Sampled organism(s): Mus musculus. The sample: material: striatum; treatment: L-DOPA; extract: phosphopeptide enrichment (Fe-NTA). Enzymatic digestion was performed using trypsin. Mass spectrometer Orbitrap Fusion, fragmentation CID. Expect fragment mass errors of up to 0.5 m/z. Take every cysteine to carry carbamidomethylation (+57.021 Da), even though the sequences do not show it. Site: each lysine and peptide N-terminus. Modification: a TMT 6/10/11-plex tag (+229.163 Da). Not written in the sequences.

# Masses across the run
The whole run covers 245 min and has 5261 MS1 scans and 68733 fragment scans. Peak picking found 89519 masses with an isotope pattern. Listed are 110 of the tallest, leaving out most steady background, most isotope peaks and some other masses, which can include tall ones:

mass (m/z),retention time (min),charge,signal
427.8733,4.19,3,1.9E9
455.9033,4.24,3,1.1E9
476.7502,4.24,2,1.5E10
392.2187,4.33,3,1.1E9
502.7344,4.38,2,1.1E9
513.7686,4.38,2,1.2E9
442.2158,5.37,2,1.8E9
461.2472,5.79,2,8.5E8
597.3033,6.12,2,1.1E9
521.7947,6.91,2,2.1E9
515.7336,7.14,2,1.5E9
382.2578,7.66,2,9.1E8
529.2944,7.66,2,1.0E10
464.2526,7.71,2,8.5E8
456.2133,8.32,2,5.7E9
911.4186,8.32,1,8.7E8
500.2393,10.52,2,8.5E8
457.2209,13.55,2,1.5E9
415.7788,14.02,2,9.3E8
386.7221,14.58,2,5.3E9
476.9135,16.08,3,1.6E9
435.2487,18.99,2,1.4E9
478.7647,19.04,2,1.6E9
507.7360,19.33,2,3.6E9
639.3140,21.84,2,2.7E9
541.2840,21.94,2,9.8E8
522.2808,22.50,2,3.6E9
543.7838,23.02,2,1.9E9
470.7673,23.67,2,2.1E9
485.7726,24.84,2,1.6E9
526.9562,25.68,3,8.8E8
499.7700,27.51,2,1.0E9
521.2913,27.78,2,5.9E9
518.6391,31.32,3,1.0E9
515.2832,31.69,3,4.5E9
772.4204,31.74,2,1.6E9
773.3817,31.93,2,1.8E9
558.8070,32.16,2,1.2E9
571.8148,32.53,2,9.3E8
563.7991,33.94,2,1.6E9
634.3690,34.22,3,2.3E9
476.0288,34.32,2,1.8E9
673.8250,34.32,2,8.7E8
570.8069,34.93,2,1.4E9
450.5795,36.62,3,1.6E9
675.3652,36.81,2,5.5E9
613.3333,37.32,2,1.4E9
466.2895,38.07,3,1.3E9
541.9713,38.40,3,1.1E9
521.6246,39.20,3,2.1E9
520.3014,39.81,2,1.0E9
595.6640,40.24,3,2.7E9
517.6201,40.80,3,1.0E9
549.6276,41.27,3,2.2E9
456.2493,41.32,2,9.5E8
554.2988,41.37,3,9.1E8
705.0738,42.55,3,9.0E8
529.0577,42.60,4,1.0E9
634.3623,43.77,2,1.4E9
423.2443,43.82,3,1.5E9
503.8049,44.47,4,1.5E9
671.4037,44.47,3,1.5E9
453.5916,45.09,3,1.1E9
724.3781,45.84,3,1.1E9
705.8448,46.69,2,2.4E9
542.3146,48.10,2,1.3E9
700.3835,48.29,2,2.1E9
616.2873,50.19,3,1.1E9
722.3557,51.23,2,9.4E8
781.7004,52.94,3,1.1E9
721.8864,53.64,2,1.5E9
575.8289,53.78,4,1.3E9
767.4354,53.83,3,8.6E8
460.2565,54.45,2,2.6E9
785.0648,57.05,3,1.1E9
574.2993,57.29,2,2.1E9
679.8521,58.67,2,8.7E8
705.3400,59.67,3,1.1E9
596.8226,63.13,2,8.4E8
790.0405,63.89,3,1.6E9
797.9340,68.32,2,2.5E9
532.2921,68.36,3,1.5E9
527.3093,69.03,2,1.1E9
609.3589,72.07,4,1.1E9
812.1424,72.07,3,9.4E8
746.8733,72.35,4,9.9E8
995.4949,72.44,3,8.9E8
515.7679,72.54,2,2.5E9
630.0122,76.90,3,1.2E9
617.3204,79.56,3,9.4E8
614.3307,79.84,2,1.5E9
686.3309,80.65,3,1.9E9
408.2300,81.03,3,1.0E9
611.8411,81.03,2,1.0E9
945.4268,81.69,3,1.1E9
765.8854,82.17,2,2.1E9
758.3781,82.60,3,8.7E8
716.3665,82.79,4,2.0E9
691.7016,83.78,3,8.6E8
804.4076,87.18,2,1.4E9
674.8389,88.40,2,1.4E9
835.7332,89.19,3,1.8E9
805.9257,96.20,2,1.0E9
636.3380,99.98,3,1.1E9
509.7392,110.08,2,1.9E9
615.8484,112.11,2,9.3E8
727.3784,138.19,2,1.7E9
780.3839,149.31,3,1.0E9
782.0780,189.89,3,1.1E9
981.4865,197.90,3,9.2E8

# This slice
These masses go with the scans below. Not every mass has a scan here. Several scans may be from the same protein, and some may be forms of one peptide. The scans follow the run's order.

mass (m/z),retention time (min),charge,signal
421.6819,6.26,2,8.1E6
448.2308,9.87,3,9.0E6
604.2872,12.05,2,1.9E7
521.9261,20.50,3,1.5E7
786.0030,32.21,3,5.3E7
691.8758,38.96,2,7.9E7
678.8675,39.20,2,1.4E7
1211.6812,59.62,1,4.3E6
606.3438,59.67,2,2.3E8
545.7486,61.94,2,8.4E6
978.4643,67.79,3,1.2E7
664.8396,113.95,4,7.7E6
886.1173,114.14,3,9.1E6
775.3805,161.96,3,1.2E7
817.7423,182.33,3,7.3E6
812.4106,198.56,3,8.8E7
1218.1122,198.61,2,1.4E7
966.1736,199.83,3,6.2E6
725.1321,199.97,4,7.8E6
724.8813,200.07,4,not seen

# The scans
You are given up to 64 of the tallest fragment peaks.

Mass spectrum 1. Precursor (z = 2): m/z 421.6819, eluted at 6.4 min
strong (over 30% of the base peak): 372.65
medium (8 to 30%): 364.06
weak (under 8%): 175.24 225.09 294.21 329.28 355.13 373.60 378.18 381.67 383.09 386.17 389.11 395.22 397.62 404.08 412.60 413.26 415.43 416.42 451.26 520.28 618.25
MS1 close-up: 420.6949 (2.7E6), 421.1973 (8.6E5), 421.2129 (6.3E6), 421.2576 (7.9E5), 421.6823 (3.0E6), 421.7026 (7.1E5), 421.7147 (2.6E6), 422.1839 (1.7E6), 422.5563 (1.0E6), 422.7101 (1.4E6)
Assigned peaks: -
Matches: no peptide assigned

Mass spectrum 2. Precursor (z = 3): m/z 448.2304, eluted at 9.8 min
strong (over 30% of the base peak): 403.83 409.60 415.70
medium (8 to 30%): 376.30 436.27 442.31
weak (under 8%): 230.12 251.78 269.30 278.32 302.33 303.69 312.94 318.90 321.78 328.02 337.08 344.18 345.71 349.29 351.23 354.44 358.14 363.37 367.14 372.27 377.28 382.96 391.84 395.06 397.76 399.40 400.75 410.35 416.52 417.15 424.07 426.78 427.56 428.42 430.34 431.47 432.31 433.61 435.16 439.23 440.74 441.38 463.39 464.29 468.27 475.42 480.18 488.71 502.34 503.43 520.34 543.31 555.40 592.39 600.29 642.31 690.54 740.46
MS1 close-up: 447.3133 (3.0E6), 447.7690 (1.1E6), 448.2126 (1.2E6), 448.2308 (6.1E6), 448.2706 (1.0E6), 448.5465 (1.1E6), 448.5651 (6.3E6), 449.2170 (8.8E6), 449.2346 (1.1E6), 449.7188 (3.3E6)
Assigned peaks:
y1 +K: 376.30
y2 +S: 463.39
y3 +G: 520.34
b1 +H: 367.14
b3 +TS: 555.40
b4 +S: 642.31
b5-H3PO4++: 363.37
b6-H3PO4++: 391.84
parent-H3PO4+++: 415.70
parent-H2O+++: 442.31
y1 isotope: 377.28
y2 isotope: 464.29
Matches:
1. HTSST[Phospho]GSK (prob. 60%)
2. HTSSTGS[Phospho]K (prob. 35%)
Source protein: Calpastatin (Cast, P51125)

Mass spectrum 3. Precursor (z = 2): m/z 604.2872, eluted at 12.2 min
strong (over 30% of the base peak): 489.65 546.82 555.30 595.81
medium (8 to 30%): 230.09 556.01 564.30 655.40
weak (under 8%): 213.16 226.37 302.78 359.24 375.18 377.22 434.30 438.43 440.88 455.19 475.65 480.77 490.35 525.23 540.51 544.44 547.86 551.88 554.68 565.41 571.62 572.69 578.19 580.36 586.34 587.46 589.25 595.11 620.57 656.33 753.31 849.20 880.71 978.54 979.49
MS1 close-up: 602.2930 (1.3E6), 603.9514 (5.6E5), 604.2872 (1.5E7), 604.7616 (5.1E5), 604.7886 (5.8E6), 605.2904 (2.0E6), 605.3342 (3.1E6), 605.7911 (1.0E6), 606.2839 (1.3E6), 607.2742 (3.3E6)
Assigned peaks:
y2 +PN: 230.09
y4 +PQ: 455.19
b3 +EAR: 586.34
b6 +S[Phospho]PQ: 978.54
b4-H3PO4: 655.40
b6-H3PO4++: 440.88
b7-H3PO4++ or b6++: 489.65
parent-H3PO4++: 555.30
b4-H3PO4 isotope: 656.33
b6 isotope: 979.49
Matches:
1. EARS[Phospho]PQPN (prob. 95%)
Source protein: Serine/arginine repetitive matrix protein 1 (Srrm1, Q52KI8)

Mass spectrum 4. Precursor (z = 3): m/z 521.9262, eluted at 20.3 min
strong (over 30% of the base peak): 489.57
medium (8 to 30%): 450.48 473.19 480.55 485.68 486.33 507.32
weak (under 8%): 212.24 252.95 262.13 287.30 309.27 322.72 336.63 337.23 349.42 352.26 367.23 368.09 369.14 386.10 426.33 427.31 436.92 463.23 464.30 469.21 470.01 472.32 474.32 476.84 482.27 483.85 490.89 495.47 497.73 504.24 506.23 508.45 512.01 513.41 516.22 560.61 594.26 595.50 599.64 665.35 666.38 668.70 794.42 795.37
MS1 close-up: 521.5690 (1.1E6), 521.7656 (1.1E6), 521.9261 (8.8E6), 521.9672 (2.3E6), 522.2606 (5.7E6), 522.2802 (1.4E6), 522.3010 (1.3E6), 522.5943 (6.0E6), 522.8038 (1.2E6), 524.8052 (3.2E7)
Assigned peaks:
y4: 426.33
y5++ +P: 262.13
y6 +A: 594.26
y7 +A: 665.35
b2 +HH: 504.24
b5++ +S[Phospho]VE: 450.48
b6++ +A: 485.68
y3-NH3: 352.26
b3-H3PO4++: 287.30
b6-H3PO4++: 436.92
b7-H3PO4++: 472.32
parent-H3PO4+++: 489.57
y7 isotope: 666.38
Matches:
1. HHS[Phospho]VEAAPGPPR (prob. 99%)
Source protein: Protein ELFN1 (Elfn1, Q8C8T7)

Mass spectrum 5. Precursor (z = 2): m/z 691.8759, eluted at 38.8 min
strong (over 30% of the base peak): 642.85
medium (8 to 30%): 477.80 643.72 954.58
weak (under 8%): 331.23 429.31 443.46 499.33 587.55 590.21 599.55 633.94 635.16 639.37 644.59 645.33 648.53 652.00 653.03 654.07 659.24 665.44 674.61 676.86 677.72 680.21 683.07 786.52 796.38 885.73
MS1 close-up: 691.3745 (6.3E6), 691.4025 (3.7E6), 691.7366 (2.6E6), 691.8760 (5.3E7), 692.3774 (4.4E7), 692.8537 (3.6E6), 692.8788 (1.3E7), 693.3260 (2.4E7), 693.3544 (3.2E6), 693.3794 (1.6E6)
Assigned peaks:
y3 +PQS: 331.23
b1 +K: 587.55
b4 +AQV: 885.73
b4++: 443.46
b7++ +S[Phospho]PQ: 639.37
y5-H3PO4: 499.33
b5-H3PO4: 954.58
b5-H3PO4++: 477.80
parent-H3PO4++: 642.85
parent-H2O++: 683.07
Matches:
1. KAQVS[Phospho]PQS (prob. 80%)
Source protein: Serine/arginine repetitive matrix protein 1 (Srrm1, Q52KI8), if the peptide is right

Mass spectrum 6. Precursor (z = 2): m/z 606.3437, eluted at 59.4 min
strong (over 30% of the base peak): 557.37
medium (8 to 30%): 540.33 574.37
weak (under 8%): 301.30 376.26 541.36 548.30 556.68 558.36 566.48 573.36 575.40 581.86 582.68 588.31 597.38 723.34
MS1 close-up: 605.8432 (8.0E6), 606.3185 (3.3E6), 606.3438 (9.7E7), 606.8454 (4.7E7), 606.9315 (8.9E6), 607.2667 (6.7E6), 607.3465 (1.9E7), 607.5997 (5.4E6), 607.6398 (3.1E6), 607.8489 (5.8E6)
Assigned peaks:
y3 +PTK: 574.37
b4-H3PO4: 540.33
parent-H3PO4++: 557.37
parent-H2O++: 597.38
b4-H3PO4 isotope: 541.36
y3 isotope: 575.40
Matches:
1. ALGS[Phospho]PTK (prob. 90%)
2. ALGSPT[Phospho]K (prob. 10%)
Source protein: N-acetylneuraminate-9-phosphate synthase (Nans, Q99J77)

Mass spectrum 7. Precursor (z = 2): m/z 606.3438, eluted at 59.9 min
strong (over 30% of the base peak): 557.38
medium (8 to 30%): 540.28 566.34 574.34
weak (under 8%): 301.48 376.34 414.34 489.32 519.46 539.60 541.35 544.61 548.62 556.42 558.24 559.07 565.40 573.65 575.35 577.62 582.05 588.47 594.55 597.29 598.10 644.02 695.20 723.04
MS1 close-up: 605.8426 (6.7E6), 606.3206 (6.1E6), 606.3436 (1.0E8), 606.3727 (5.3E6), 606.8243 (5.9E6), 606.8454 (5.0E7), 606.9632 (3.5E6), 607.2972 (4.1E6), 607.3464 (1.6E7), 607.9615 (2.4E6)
Assigned peaks:
y1 +K: 376.34
y3 +PT: 574.34
b4-H3PO4: 540.28
parent-H3PO4++: 557.38
parent-H2O++: 597.29
b4-H3PO4 isotope: 541.35
y3 isotope: 575.35
Matches:
1. ALGS[Phospho]PTK (prob. 95%)
Source protein: N-acetylneuraminate-9-phosphate synthase (Nans, Q99J77)

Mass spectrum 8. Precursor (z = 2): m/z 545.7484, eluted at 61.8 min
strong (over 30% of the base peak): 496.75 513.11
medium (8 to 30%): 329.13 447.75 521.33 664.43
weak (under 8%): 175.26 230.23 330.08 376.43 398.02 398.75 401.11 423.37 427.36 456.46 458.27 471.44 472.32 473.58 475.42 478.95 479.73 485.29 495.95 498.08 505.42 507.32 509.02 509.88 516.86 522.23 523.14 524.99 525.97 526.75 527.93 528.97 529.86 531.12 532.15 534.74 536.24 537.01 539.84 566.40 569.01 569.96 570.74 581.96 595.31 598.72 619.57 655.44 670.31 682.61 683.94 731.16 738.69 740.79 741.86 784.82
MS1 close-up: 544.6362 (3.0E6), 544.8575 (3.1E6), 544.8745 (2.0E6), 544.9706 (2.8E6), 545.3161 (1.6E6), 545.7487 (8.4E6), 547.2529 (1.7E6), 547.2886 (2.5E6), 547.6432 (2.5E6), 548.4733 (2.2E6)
Assigned peaks:
y3 or b1: 329.13
b4-H3PO4 or y6-H3PO4: 664.43
parent-H3PO4++: 496.75
Matches:
1. VS[Phospho]VS[Phospho]PGR (prob. 95%)
Source protein: Serine/arginine repetitive matrix protein 1 (Srrm1, Q52KI8)

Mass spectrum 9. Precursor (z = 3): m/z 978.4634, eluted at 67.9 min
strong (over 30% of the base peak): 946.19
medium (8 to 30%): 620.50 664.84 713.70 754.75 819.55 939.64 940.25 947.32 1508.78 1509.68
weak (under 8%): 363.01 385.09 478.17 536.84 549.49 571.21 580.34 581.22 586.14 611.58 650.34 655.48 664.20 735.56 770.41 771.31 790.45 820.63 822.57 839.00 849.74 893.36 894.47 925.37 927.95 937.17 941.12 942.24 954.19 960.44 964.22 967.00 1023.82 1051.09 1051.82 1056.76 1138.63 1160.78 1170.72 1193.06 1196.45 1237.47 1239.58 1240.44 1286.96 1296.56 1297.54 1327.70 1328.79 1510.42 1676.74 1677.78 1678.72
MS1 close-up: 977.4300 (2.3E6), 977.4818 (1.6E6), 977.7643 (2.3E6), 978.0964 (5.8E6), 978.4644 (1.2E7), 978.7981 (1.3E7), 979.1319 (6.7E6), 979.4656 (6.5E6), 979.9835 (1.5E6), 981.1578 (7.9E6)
Assigned peaks:
y5: 549.49
y7 +GE: 735.56
y8 +S: 822.57
y12: 1138.63
y14 +TG: 1296.56
y16 +PD: 1508.78
y16++: 754.75
y17++ +A: 790.45
y18 +P: 1676.74
y18++: 839.00
b6: 1170.72
b9++ +SPA: 713.70
b11++ +PD: 819.55
b14++ +TGS: 942.24
b17++ +SAA: 1056.76
b20++ +SGE: 1193.06
b6-H3PO4++: 536.84
b7-H3PO4++: 580.34
b7-H2O++: 620.50
b9-H3PO4++: 664.84
b11-H3PO4++: 770.41
b18-H3PO4++: 1051.09
b22-H3PO4++: 1237.47
parent-H3PO4+++: 946.19
y14 isotope: 1297.54
y16 isotope: 1509.68
y18 isotope: 1677.78
Matches:
1. KLS[Phospho]SSESPAPDTGSSAASGEADTSR (prob. 45%)
2. KLSS[Phospho]SESPAPDTGSSAASGEADTSR (prob. 25%)
3. KLSSS[Phospho]ESPAPDTGSSAASGEADTSR (prob. 20%)
Source protein: Kinesin-like protein KIF21A (Kif21a, Q9QXL2)

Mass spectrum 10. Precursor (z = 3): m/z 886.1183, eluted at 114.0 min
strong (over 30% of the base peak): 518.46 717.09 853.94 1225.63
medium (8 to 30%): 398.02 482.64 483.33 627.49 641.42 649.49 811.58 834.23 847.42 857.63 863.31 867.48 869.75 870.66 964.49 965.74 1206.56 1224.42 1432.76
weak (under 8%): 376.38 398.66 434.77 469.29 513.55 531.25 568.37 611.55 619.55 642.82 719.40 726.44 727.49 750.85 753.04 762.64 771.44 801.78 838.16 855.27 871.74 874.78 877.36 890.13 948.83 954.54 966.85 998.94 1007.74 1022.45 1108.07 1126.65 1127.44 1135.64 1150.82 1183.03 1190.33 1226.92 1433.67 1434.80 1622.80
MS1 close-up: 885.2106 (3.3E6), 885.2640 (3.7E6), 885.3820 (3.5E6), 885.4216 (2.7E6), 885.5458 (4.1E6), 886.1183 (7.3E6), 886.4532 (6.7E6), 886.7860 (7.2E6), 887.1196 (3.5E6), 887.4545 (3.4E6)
Assigned peaks:
y1 +K: 376.38
y6: 867.48
y7 +P: 964.49
y7++: 482.64
y8++ +A: 518.46
y13: 1432.76
y13++: 717.09
b14++: 811.58
b4-H3PO4: 627.49
b5-H3PO4: 726.44
b7-H2O: 1022.45
b8-H2O: 1135.64
b9-H3PO4: 1126.65
b9-H2O: 1206.56
b19-H2O++: 998.94
parent-H3PO4+++: 853.94
y13 isotope: 1433.67
Matches:
1. TVNT[Phospho]VESLAPGGADAPGPAEHK (prob. 60%)
2. T[Phospho]VNTVESLAPGGADAPGPAEHK (prob. 20%)
3. TVNTVES[Phospho]LAPGGADAPGPAEHK (prob. 15%)
Source protein: OTU domain-containing protein 7A (Otud7a, Q8R554)

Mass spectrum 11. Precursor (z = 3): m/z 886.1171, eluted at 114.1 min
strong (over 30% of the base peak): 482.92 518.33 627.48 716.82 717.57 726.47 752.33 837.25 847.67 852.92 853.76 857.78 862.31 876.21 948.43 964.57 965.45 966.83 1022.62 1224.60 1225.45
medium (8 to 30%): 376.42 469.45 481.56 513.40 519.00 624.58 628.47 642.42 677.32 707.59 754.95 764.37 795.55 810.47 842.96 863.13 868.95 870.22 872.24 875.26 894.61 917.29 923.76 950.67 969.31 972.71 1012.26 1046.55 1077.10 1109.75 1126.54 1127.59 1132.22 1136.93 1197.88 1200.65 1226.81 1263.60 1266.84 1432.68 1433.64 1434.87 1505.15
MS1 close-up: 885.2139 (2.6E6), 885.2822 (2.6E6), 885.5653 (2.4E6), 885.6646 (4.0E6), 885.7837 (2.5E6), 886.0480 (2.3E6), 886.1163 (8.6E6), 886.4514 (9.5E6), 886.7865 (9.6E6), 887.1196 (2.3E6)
Assigned peaks:
y1 +K: 376.42
y2 +H: 513.40
y3 +E: 642.42
y5 +PA: 810.47
y7 +PG: 964.57
y7++: 482.92
y8++ +A: 518.33
y13: 1432.68
y13++: 716.82
y14++ +A: 752.33
y16++ +SL: 852.92
y17++ +E: 917.29
y18++ +V: 966.83
b9: 1224.60
b18++: 972.71
b4-H3PO4: 627.48
b5-H3PO4: 726.47
b9-H3PO4: 1126.54
b17-H3PO4++: 875.26
b21-H2O++: 1132.22
b18-H3PO4++ or b17++: 923.76
parent-H3PO4+++: 853.76
b4-H3PO4 isotope: 628.47
y7 isotope: 965.45
b9-H3PO4 isotope: 1127.59
b9 isotope: 1225.45
y13 isotope: 1433.64
Matches:
1. TVNT[Phospho]VESLAPGGADAPGPAEHK (prob. 60%)
2. T[Phospho]VNTVESLAPGGADAPGPAEHK (prob. 20%)
3. TVNTVES[Phospho]LAPGGADAPGPAEHK (prob. 15%)
Source protein: OTU domain-containing protein 7A (Otud7a, Q8R554)

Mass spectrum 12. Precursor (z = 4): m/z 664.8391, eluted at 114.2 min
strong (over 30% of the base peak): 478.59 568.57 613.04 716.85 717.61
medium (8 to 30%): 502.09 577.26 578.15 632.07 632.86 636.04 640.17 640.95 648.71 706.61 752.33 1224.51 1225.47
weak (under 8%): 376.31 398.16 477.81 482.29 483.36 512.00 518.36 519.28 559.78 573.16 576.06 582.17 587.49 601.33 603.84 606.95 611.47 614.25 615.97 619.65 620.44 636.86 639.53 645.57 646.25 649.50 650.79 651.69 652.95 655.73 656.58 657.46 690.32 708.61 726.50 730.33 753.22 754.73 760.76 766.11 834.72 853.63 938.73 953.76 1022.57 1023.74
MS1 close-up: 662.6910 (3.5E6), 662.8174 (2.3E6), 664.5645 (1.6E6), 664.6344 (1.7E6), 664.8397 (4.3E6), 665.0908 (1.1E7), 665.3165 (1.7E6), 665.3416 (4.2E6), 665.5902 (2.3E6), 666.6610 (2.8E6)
Assigned peaks:
y1 +K: 376.31
y11++: 640.17
y13++ +PG: 716.85
y13+++: 478.59
y14++ +A: 752.33
y14+++: 502.09
b4: 645.57
b8++: 577.26
b9 +A: 1224.51
b9++: 613.04
b5-H2O: 726.50
b7-H2O: 1022.57
b11-H3PO4++: 640.95
b9 isotope: 1225.47
Matches:
1. TVNTVES[Phospho]LAPGGADAPGPAEHK (prob. 45%)
2. TVNT[Phospho]VESLAPGGADAPGPAEHK (prob. 30%)
3. T[Phospho]VNTVESLAPGGADAPGPAEHK (prob. 20%)
Source protein: OTU domain-containing protein 7A (Otud7a, Q8R554)

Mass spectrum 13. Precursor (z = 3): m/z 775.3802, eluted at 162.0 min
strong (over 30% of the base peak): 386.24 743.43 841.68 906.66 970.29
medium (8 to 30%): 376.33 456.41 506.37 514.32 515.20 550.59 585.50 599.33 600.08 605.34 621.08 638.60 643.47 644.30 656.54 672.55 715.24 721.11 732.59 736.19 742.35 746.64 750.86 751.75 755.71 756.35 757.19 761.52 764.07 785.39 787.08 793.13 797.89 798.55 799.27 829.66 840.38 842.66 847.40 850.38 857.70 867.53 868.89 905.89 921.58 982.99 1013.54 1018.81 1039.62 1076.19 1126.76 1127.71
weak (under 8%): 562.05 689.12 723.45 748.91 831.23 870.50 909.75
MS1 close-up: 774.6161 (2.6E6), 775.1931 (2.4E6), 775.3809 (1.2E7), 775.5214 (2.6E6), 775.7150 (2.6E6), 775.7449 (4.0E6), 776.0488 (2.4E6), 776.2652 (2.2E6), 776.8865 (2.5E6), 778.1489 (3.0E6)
Assigned peaks:
y3 +PNR: 386.24
y4 +Q: 514.32
y5 +E: 643.47
y6 +L: 756.35
y8 +EQ: 1013.54
b5: 840.38
b9++: 600.08
b10++ +L: 656.54
b11++ +E: 721.11
b13++ +QL: 841.68
b14++ +E: 905.89
b16++ +QP: 1018.81
b12-H3PO4++: 736.19
y17++ or b15++: 970.29
y5 isotope: 644.30
Matches:
1. RAS[Phospho]SEMGAVLEQLEQPNR (prob. 55%)
2. RASS[Phospho]EMGAVLEQLEQPNR (prob. 45%)
Source protein: Protocadherin 17 (Pcdh17, Q5HZI5)

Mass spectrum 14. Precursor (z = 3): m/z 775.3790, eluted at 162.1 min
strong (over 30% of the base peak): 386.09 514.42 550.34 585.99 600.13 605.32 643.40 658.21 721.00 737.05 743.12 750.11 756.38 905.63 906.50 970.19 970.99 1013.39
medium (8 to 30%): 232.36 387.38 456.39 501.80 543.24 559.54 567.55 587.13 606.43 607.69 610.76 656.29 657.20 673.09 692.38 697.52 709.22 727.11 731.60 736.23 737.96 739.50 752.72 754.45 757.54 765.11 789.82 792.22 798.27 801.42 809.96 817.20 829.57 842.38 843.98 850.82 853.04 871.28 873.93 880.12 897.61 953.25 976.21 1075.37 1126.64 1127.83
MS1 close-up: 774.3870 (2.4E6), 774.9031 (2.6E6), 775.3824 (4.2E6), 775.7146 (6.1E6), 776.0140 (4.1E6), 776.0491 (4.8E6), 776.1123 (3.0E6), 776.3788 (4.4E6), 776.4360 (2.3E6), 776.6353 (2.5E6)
Assigned peaks:
y3 +PNR: 386.09
y4 +Q: 514.42
y5 +E: 643.40
y6 +L: 756.38
y8 +EQ: 1013.39
y9 +L: 1126.64
b8++: 550.34
b9++ +V: 600.13
b10++ +L: 656.29
b11++ +E: 721.00
b14++ +QLE: 905.63
b17++ +QPN: 1075.37
b6-H2O: 953.25
b15++ or y17++: 970.19
y6 isotope: 757.54
Matches:
1. RASS[Phospho]EMGAVLEQLEQPNR (prob. 60%)
2. RAS[Phospho]SEMGAVLEQLEQPNR (prob. 40%)
Source protein: Protocadherin 17 (Pcdh17, Q5HZI5)

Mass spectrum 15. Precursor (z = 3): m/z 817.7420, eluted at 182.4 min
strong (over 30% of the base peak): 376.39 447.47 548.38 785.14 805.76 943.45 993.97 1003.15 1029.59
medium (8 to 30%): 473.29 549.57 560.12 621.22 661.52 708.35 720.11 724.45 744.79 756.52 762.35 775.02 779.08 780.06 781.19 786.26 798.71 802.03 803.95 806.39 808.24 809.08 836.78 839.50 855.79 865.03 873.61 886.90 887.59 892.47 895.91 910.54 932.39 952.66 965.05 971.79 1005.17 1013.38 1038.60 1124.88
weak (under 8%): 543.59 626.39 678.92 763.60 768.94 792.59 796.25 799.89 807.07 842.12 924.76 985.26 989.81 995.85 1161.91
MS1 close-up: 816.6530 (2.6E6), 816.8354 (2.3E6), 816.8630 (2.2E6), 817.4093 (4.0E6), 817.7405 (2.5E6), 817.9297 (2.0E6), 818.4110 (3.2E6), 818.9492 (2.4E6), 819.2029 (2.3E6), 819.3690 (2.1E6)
Assigned peaks:
y1 +K: 376.39
y2 +A: 447.47
y3 +T: 548.38
y4 +L: 661.52
b3 +LIS: 543.59
b11++: 781.19
b13++ +ET: 895.91
b14++ +L: 952.66
b15++ +T: 1003.15
y6-H2O: 873.61
b14-H2O++: 943.45
b15-H2O++: 993.97
b16-H2O++: 1029.59
y7 or b16++: 1038.60
parent-H3PO4+++: 785.14
y3 isotope: 549.57
Matches:
1. LISESS[Phospho]PM[Oxidation]NEFETLTAK (prob. 40%)
2. LISES[Phospho]SPM[Oxidation]NEFETLTAK (prob. 35%)
3. LIS[Phospho]ESSPM[Oxidation]NEFETLTAK (prob. 25%)
Source protein: Kinesin-like protein KIF21A (Kif21a, Q9QXL2)

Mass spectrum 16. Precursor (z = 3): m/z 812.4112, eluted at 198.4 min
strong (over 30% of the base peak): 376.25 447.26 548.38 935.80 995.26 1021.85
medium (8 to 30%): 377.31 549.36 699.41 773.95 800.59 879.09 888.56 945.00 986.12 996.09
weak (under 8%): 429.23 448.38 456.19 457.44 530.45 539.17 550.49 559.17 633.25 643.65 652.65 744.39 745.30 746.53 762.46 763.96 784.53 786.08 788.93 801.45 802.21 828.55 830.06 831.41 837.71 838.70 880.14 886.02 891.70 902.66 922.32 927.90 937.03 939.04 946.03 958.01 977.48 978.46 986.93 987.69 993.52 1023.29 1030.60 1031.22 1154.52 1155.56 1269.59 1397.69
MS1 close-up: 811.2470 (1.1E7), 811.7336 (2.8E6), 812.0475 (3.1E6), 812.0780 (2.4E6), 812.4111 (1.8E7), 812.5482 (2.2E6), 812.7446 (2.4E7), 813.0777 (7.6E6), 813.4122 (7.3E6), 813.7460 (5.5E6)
Assigned peaks:
y1 +K: 376.25
y2 +A: 447.26
y3 +T: 548.38
y5 +TL: 762.46
y6 +E: 891.70
b2 +LI: 456.19
b8: 1154.52
b10 +NE: 1397.69
b10++: 699.41
b15++: 995.26
b16++ +A: 1030.60
y5-H2O: 744.39
b13-H2O++: 879.09
b14-H2O++: 935.80
b15-H2O++: 986.12
b16-H2O++: 1021.85
y1 isotope: 377.31
y2 isotope: 448.38
y3 isotope: 549.36
b8 isotope: 1155.56
Matches:
1. LISESS[Phospho]PMNEFETLTAK (prob. 45%)
2. LISES[Phospho]SPMNEFETLTAK (prob. 35%)
3. LIS[Phospho]ESSPMNEFETLTAK (prob. 15%)
Source protein: Kinesin-like protein KIF21A (Kif21a, Q9QXL2)

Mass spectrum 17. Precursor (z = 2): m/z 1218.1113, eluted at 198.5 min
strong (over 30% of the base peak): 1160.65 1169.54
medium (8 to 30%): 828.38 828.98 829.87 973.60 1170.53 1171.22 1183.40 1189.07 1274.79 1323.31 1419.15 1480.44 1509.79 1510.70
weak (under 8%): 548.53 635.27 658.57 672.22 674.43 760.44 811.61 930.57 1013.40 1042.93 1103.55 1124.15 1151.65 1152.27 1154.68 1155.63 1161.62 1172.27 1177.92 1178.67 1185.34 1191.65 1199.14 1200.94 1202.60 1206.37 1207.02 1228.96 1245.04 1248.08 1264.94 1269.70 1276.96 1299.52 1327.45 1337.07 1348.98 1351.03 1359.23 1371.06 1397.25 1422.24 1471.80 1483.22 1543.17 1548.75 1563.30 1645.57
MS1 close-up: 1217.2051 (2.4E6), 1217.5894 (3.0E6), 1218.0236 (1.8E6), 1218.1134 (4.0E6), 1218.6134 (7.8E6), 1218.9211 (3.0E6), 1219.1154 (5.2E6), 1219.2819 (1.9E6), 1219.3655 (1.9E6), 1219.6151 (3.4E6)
Assigned peaks:
y3 +TAK: 548.53
y11: 1509.79
b4: 672.22
b8: 1154.68
y12-H2O++: 829.87
b6-H3PO4: 828.38
b10-H3PO4: 1299.52
parent-H3PO4++: 1169.54
Matches:
1. LISESS[Phospho]PMNEFETLTAK (prob. 70%)
2. LISES[Phospho]SPMNEFETLTAK (prob. 10%)
3. LIS[Phospho]ESSPMNEFETLTAK (prob. 5%)
Source protein: Kinesin-like protein KIF21A (Kif21a, Q9QXL2)

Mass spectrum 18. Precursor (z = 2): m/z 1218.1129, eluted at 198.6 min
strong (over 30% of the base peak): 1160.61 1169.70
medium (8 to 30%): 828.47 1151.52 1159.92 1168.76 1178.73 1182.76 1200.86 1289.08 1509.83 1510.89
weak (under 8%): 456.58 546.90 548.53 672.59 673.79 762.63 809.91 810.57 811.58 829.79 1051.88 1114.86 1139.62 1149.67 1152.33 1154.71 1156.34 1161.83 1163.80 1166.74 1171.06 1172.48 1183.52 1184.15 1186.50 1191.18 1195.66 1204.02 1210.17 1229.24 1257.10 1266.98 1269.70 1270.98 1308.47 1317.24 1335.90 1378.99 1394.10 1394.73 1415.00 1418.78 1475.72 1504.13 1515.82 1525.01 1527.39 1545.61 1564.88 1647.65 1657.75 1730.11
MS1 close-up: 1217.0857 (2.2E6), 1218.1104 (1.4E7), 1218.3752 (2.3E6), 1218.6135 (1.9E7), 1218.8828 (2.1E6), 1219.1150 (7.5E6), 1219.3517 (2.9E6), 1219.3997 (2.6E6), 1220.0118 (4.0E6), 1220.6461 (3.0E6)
Assigned peaks:
y3 +TAK: 548.53
y5 +TL: 762.63
y11: 1509.83
b2 +LI: 456.58
b4 +SE: 672.59
b8: 1154.71
y8-H2O: 1149.67
y10-H2O: 1394.73
b6-H3PO4: 828.47
b4 isotope: 673.79
Matches:
1. LISESS[Phospho]PMNEFETLTAK (prob. 75%)
2. LISES[Phospho]SPMNEFETLTAK (prob. 10%)
Source protein: Kinesin-like protein KIF21A (Kif21a, Q9QXL2)

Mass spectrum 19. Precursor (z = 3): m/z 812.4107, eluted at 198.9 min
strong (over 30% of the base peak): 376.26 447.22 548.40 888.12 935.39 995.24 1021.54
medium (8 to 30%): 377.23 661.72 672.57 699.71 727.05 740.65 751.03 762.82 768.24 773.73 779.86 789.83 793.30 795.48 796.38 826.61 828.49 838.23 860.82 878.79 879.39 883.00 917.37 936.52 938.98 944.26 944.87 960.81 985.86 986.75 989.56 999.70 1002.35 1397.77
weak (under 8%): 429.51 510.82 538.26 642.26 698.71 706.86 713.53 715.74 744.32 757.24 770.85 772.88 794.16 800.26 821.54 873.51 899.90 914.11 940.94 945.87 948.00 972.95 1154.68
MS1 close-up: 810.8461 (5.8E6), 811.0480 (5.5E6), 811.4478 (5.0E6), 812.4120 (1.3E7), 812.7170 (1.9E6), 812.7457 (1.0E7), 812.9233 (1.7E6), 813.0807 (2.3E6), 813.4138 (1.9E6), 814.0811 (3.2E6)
Assigned peaks:
y1 +K: 376.26
y2 +A: 447.22
y3 +T: 548.40
y10++: 706.86
b4: 672.57
b8: 1154.68
b10 +NE: 1397.77
b10++: 699.71
b11++ +F: 772.88
b13++ +ET: 888.12
b14++ +L: 944.87
b15++ +T: 995.24
y12-H3PO4++: 789.83
b14-H2O++: 935.39
b6-H3PO4 or b12-H2O++: 828.49
b16-H2O++ or y7-NH3: 1021.54
parent-H3PO4+++: 779.86
y1 isotope: 377.23
Matches:
1. LISESS[Phospho]PMNEFETLTAK (prob. 80%)
2. LISES[Phospho]SPMNEFETLTAK (prob. 10%)
3. LIS[Phospho]ESSPMNEFETLTAK (prob. 5%)
Source protein: Kinesin-like protein KIF21A (Kif21a, Q9QXL2)

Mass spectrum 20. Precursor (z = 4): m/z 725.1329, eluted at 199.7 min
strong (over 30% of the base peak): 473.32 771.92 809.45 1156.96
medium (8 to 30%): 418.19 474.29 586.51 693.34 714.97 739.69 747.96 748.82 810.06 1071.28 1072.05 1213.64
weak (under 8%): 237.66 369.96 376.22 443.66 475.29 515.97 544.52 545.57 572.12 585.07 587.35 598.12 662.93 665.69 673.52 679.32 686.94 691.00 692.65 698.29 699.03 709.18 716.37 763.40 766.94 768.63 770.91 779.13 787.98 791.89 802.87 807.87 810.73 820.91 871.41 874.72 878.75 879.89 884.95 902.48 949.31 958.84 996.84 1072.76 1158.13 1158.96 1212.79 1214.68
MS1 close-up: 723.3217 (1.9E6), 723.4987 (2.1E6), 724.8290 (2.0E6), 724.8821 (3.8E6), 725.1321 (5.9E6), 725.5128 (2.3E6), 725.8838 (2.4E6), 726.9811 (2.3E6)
Assigned peaks:
y1 +K: 376.22
y3 +LP: 586.51
y11++: 820.91
b13++: 807.87
b17++: 1071.28
y5-NH3: 739.69
y2 or b3: 473.32
y3 isotope: 587.35
Matches:
1. GVSFGSGQLPPY[Phospho]DHLFEVALPK isolated at M+1 (prob. 70%)
Source protein: Hamartin (Tsc1, Q9EP53), if the peptide is right

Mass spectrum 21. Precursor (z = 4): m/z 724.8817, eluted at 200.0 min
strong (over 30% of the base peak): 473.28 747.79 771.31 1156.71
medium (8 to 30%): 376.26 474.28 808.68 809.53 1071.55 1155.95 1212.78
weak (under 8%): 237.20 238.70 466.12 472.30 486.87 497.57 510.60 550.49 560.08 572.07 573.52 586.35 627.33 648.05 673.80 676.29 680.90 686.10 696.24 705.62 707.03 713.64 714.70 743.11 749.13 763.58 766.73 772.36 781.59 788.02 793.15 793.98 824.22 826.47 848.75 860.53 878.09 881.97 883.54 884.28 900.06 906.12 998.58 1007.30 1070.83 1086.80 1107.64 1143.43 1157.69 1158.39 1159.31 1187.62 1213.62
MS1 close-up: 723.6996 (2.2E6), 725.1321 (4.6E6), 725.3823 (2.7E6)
Assigned peaks:
y1 +K: 376.26
y2 +P: 473.28
y3 +L: 586.35
y13++: 878.09
y15++ +QL: 998.58
b19++: 1155.95
b20++ +L: 1212.78
y2 isotope: 474.28
Matches:
1. GVS[Phospho]FGSGQLPPYDHLFEVALPK (prob. 75%)
2. GVSFGS[Phospho]GQLPPYDHLFEVALPK (prob. 25%)
Source protein: Hamartin (Tsc1, Q9EP53)

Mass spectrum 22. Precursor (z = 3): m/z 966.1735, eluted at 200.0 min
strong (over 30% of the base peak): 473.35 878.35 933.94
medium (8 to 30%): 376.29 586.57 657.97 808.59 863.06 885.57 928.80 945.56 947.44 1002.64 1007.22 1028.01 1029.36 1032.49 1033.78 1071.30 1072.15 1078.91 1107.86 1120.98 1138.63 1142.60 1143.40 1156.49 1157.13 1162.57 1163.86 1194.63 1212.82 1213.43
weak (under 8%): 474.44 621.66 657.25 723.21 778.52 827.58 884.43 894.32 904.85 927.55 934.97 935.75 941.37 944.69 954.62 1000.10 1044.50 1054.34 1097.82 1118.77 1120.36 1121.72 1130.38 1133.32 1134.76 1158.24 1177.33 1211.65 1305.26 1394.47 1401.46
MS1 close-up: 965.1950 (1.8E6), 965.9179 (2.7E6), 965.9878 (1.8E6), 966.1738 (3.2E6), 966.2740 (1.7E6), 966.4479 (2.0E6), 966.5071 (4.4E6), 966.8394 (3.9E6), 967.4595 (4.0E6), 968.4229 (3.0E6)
Assigned peaks:
y1 +K: 376.29
y2 +P: 473.35
y3 +L: 586.57
y6 +EVA: 885.57
y13++: 878.35
b8: 1029.36
b9 +L: 1142.60
b18++: 1120.98
b19++ +A: 1156.49
b20++ +L: 1212.82
b9-H3PO4: 1044.50
b14-H3PO4++: 827.58
b20-H3PO4++ or y19-H2O++: 1163.86
parent-H3PO4+++: 933.94
y2 isotope: 474.44
b9 isotope: 1143.40
Matches:
1. GVS[Phospho]FGSGQLPPYDHLFEVALPK (prob. 60%)
2. GVSFGS[Phospho]GQLPPYDHLFEVALPK (prob. 35%)
Source protein: Hamartin (Tsc1, Q9EP53)

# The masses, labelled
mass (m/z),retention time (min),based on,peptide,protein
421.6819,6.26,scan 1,unassigned,-
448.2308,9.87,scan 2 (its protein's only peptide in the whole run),HTSST[Phospho]GSK (site uncertain),Cast (rests on one peptide)
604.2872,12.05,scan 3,EARS[Phospho]PQPN,Srrm1
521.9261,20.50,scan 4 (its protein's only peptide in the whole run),HHS[Phospho]VEAAPGPPR,Elfn1 (rests on one peptide)
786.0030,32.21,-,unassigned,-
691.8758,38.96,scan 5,KAQVS[Phospho]PQS (uncertain),"Srrm1, if the peptide is right"
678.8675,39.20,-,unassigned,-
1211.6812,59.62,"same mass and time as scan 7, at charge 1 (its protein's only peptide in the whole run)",ALGS[Phospho]PTK,Nans (rests on one peptide)
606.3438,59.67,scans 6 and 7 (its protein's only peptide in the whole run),ALGS[Phospho]PTK,Nans (rests on one peptide)
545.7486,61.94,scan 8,VS[Phospho]VS[Phospho]PGR,Srrm1
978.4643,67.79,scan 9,KLS[Phospho]SSESPAPDTGSSAASGEADTSR (site uncertain),Kif21a
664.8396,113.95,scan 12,TVNTVES[Phospho]LAPGGADAPGPAEHK (site uncertain),Otud7a
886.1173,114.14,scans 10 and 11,TVNT[Phospho]VESLAPGGADAPGPAEHK (site uncertain),Otud7a
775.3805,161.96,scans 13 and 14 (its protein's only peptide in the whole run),RASS[Phospho]EMGAVLEQLEQPNR (site uncertain),Pcdh17 (rests on one peptide)
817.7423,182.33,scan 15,LISESS[Phospho]PM[Oxidation]NEFETLTAK (site uncertain),Kif21a
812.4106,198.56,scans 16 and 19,LISESS[Phospho]PMNEFETLTAK (site uncertain),Kif21a
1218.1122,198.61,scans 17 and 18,LISESS[Phospho]PMNEFETLTAK (site uncertain),Kif21a
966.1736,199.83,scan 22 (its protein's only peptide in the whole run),GVS[Phospho]FGSGQLPPYDHLFEVALPK (site uncertain),Tsc1 (rests on one peptide)
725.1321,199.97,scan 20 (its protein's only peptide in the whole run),GVSFGSGQLPPY[Phospho]DHLFEVALPK isolated at M+1 (uncertain),"Tsc1, if the peptide is right (rests on one peptide)"
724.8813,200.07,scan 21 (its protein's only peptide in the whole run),GVS[Phospho]FGSGQLPPYDHLFEVALPK (site uncertain),Tsc1 (rests on one peptide)

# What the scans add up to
- Scans 3 and 8: 2 peptides of Serine/arginine repetitive matrix protein 1 (Srrm1, Q52KI8). These scans cover residues 426-432 and 691-698 of its 946 residues. Scan 5 may belong here too.
- Scans 9, 15, 16, 17, 18 and 19: 2 peptides of Kinesin-like protein KIF21A (Kif21a, Q9QXL2). These scans cover residues 253-269 and 853-877 of its 1672 residues.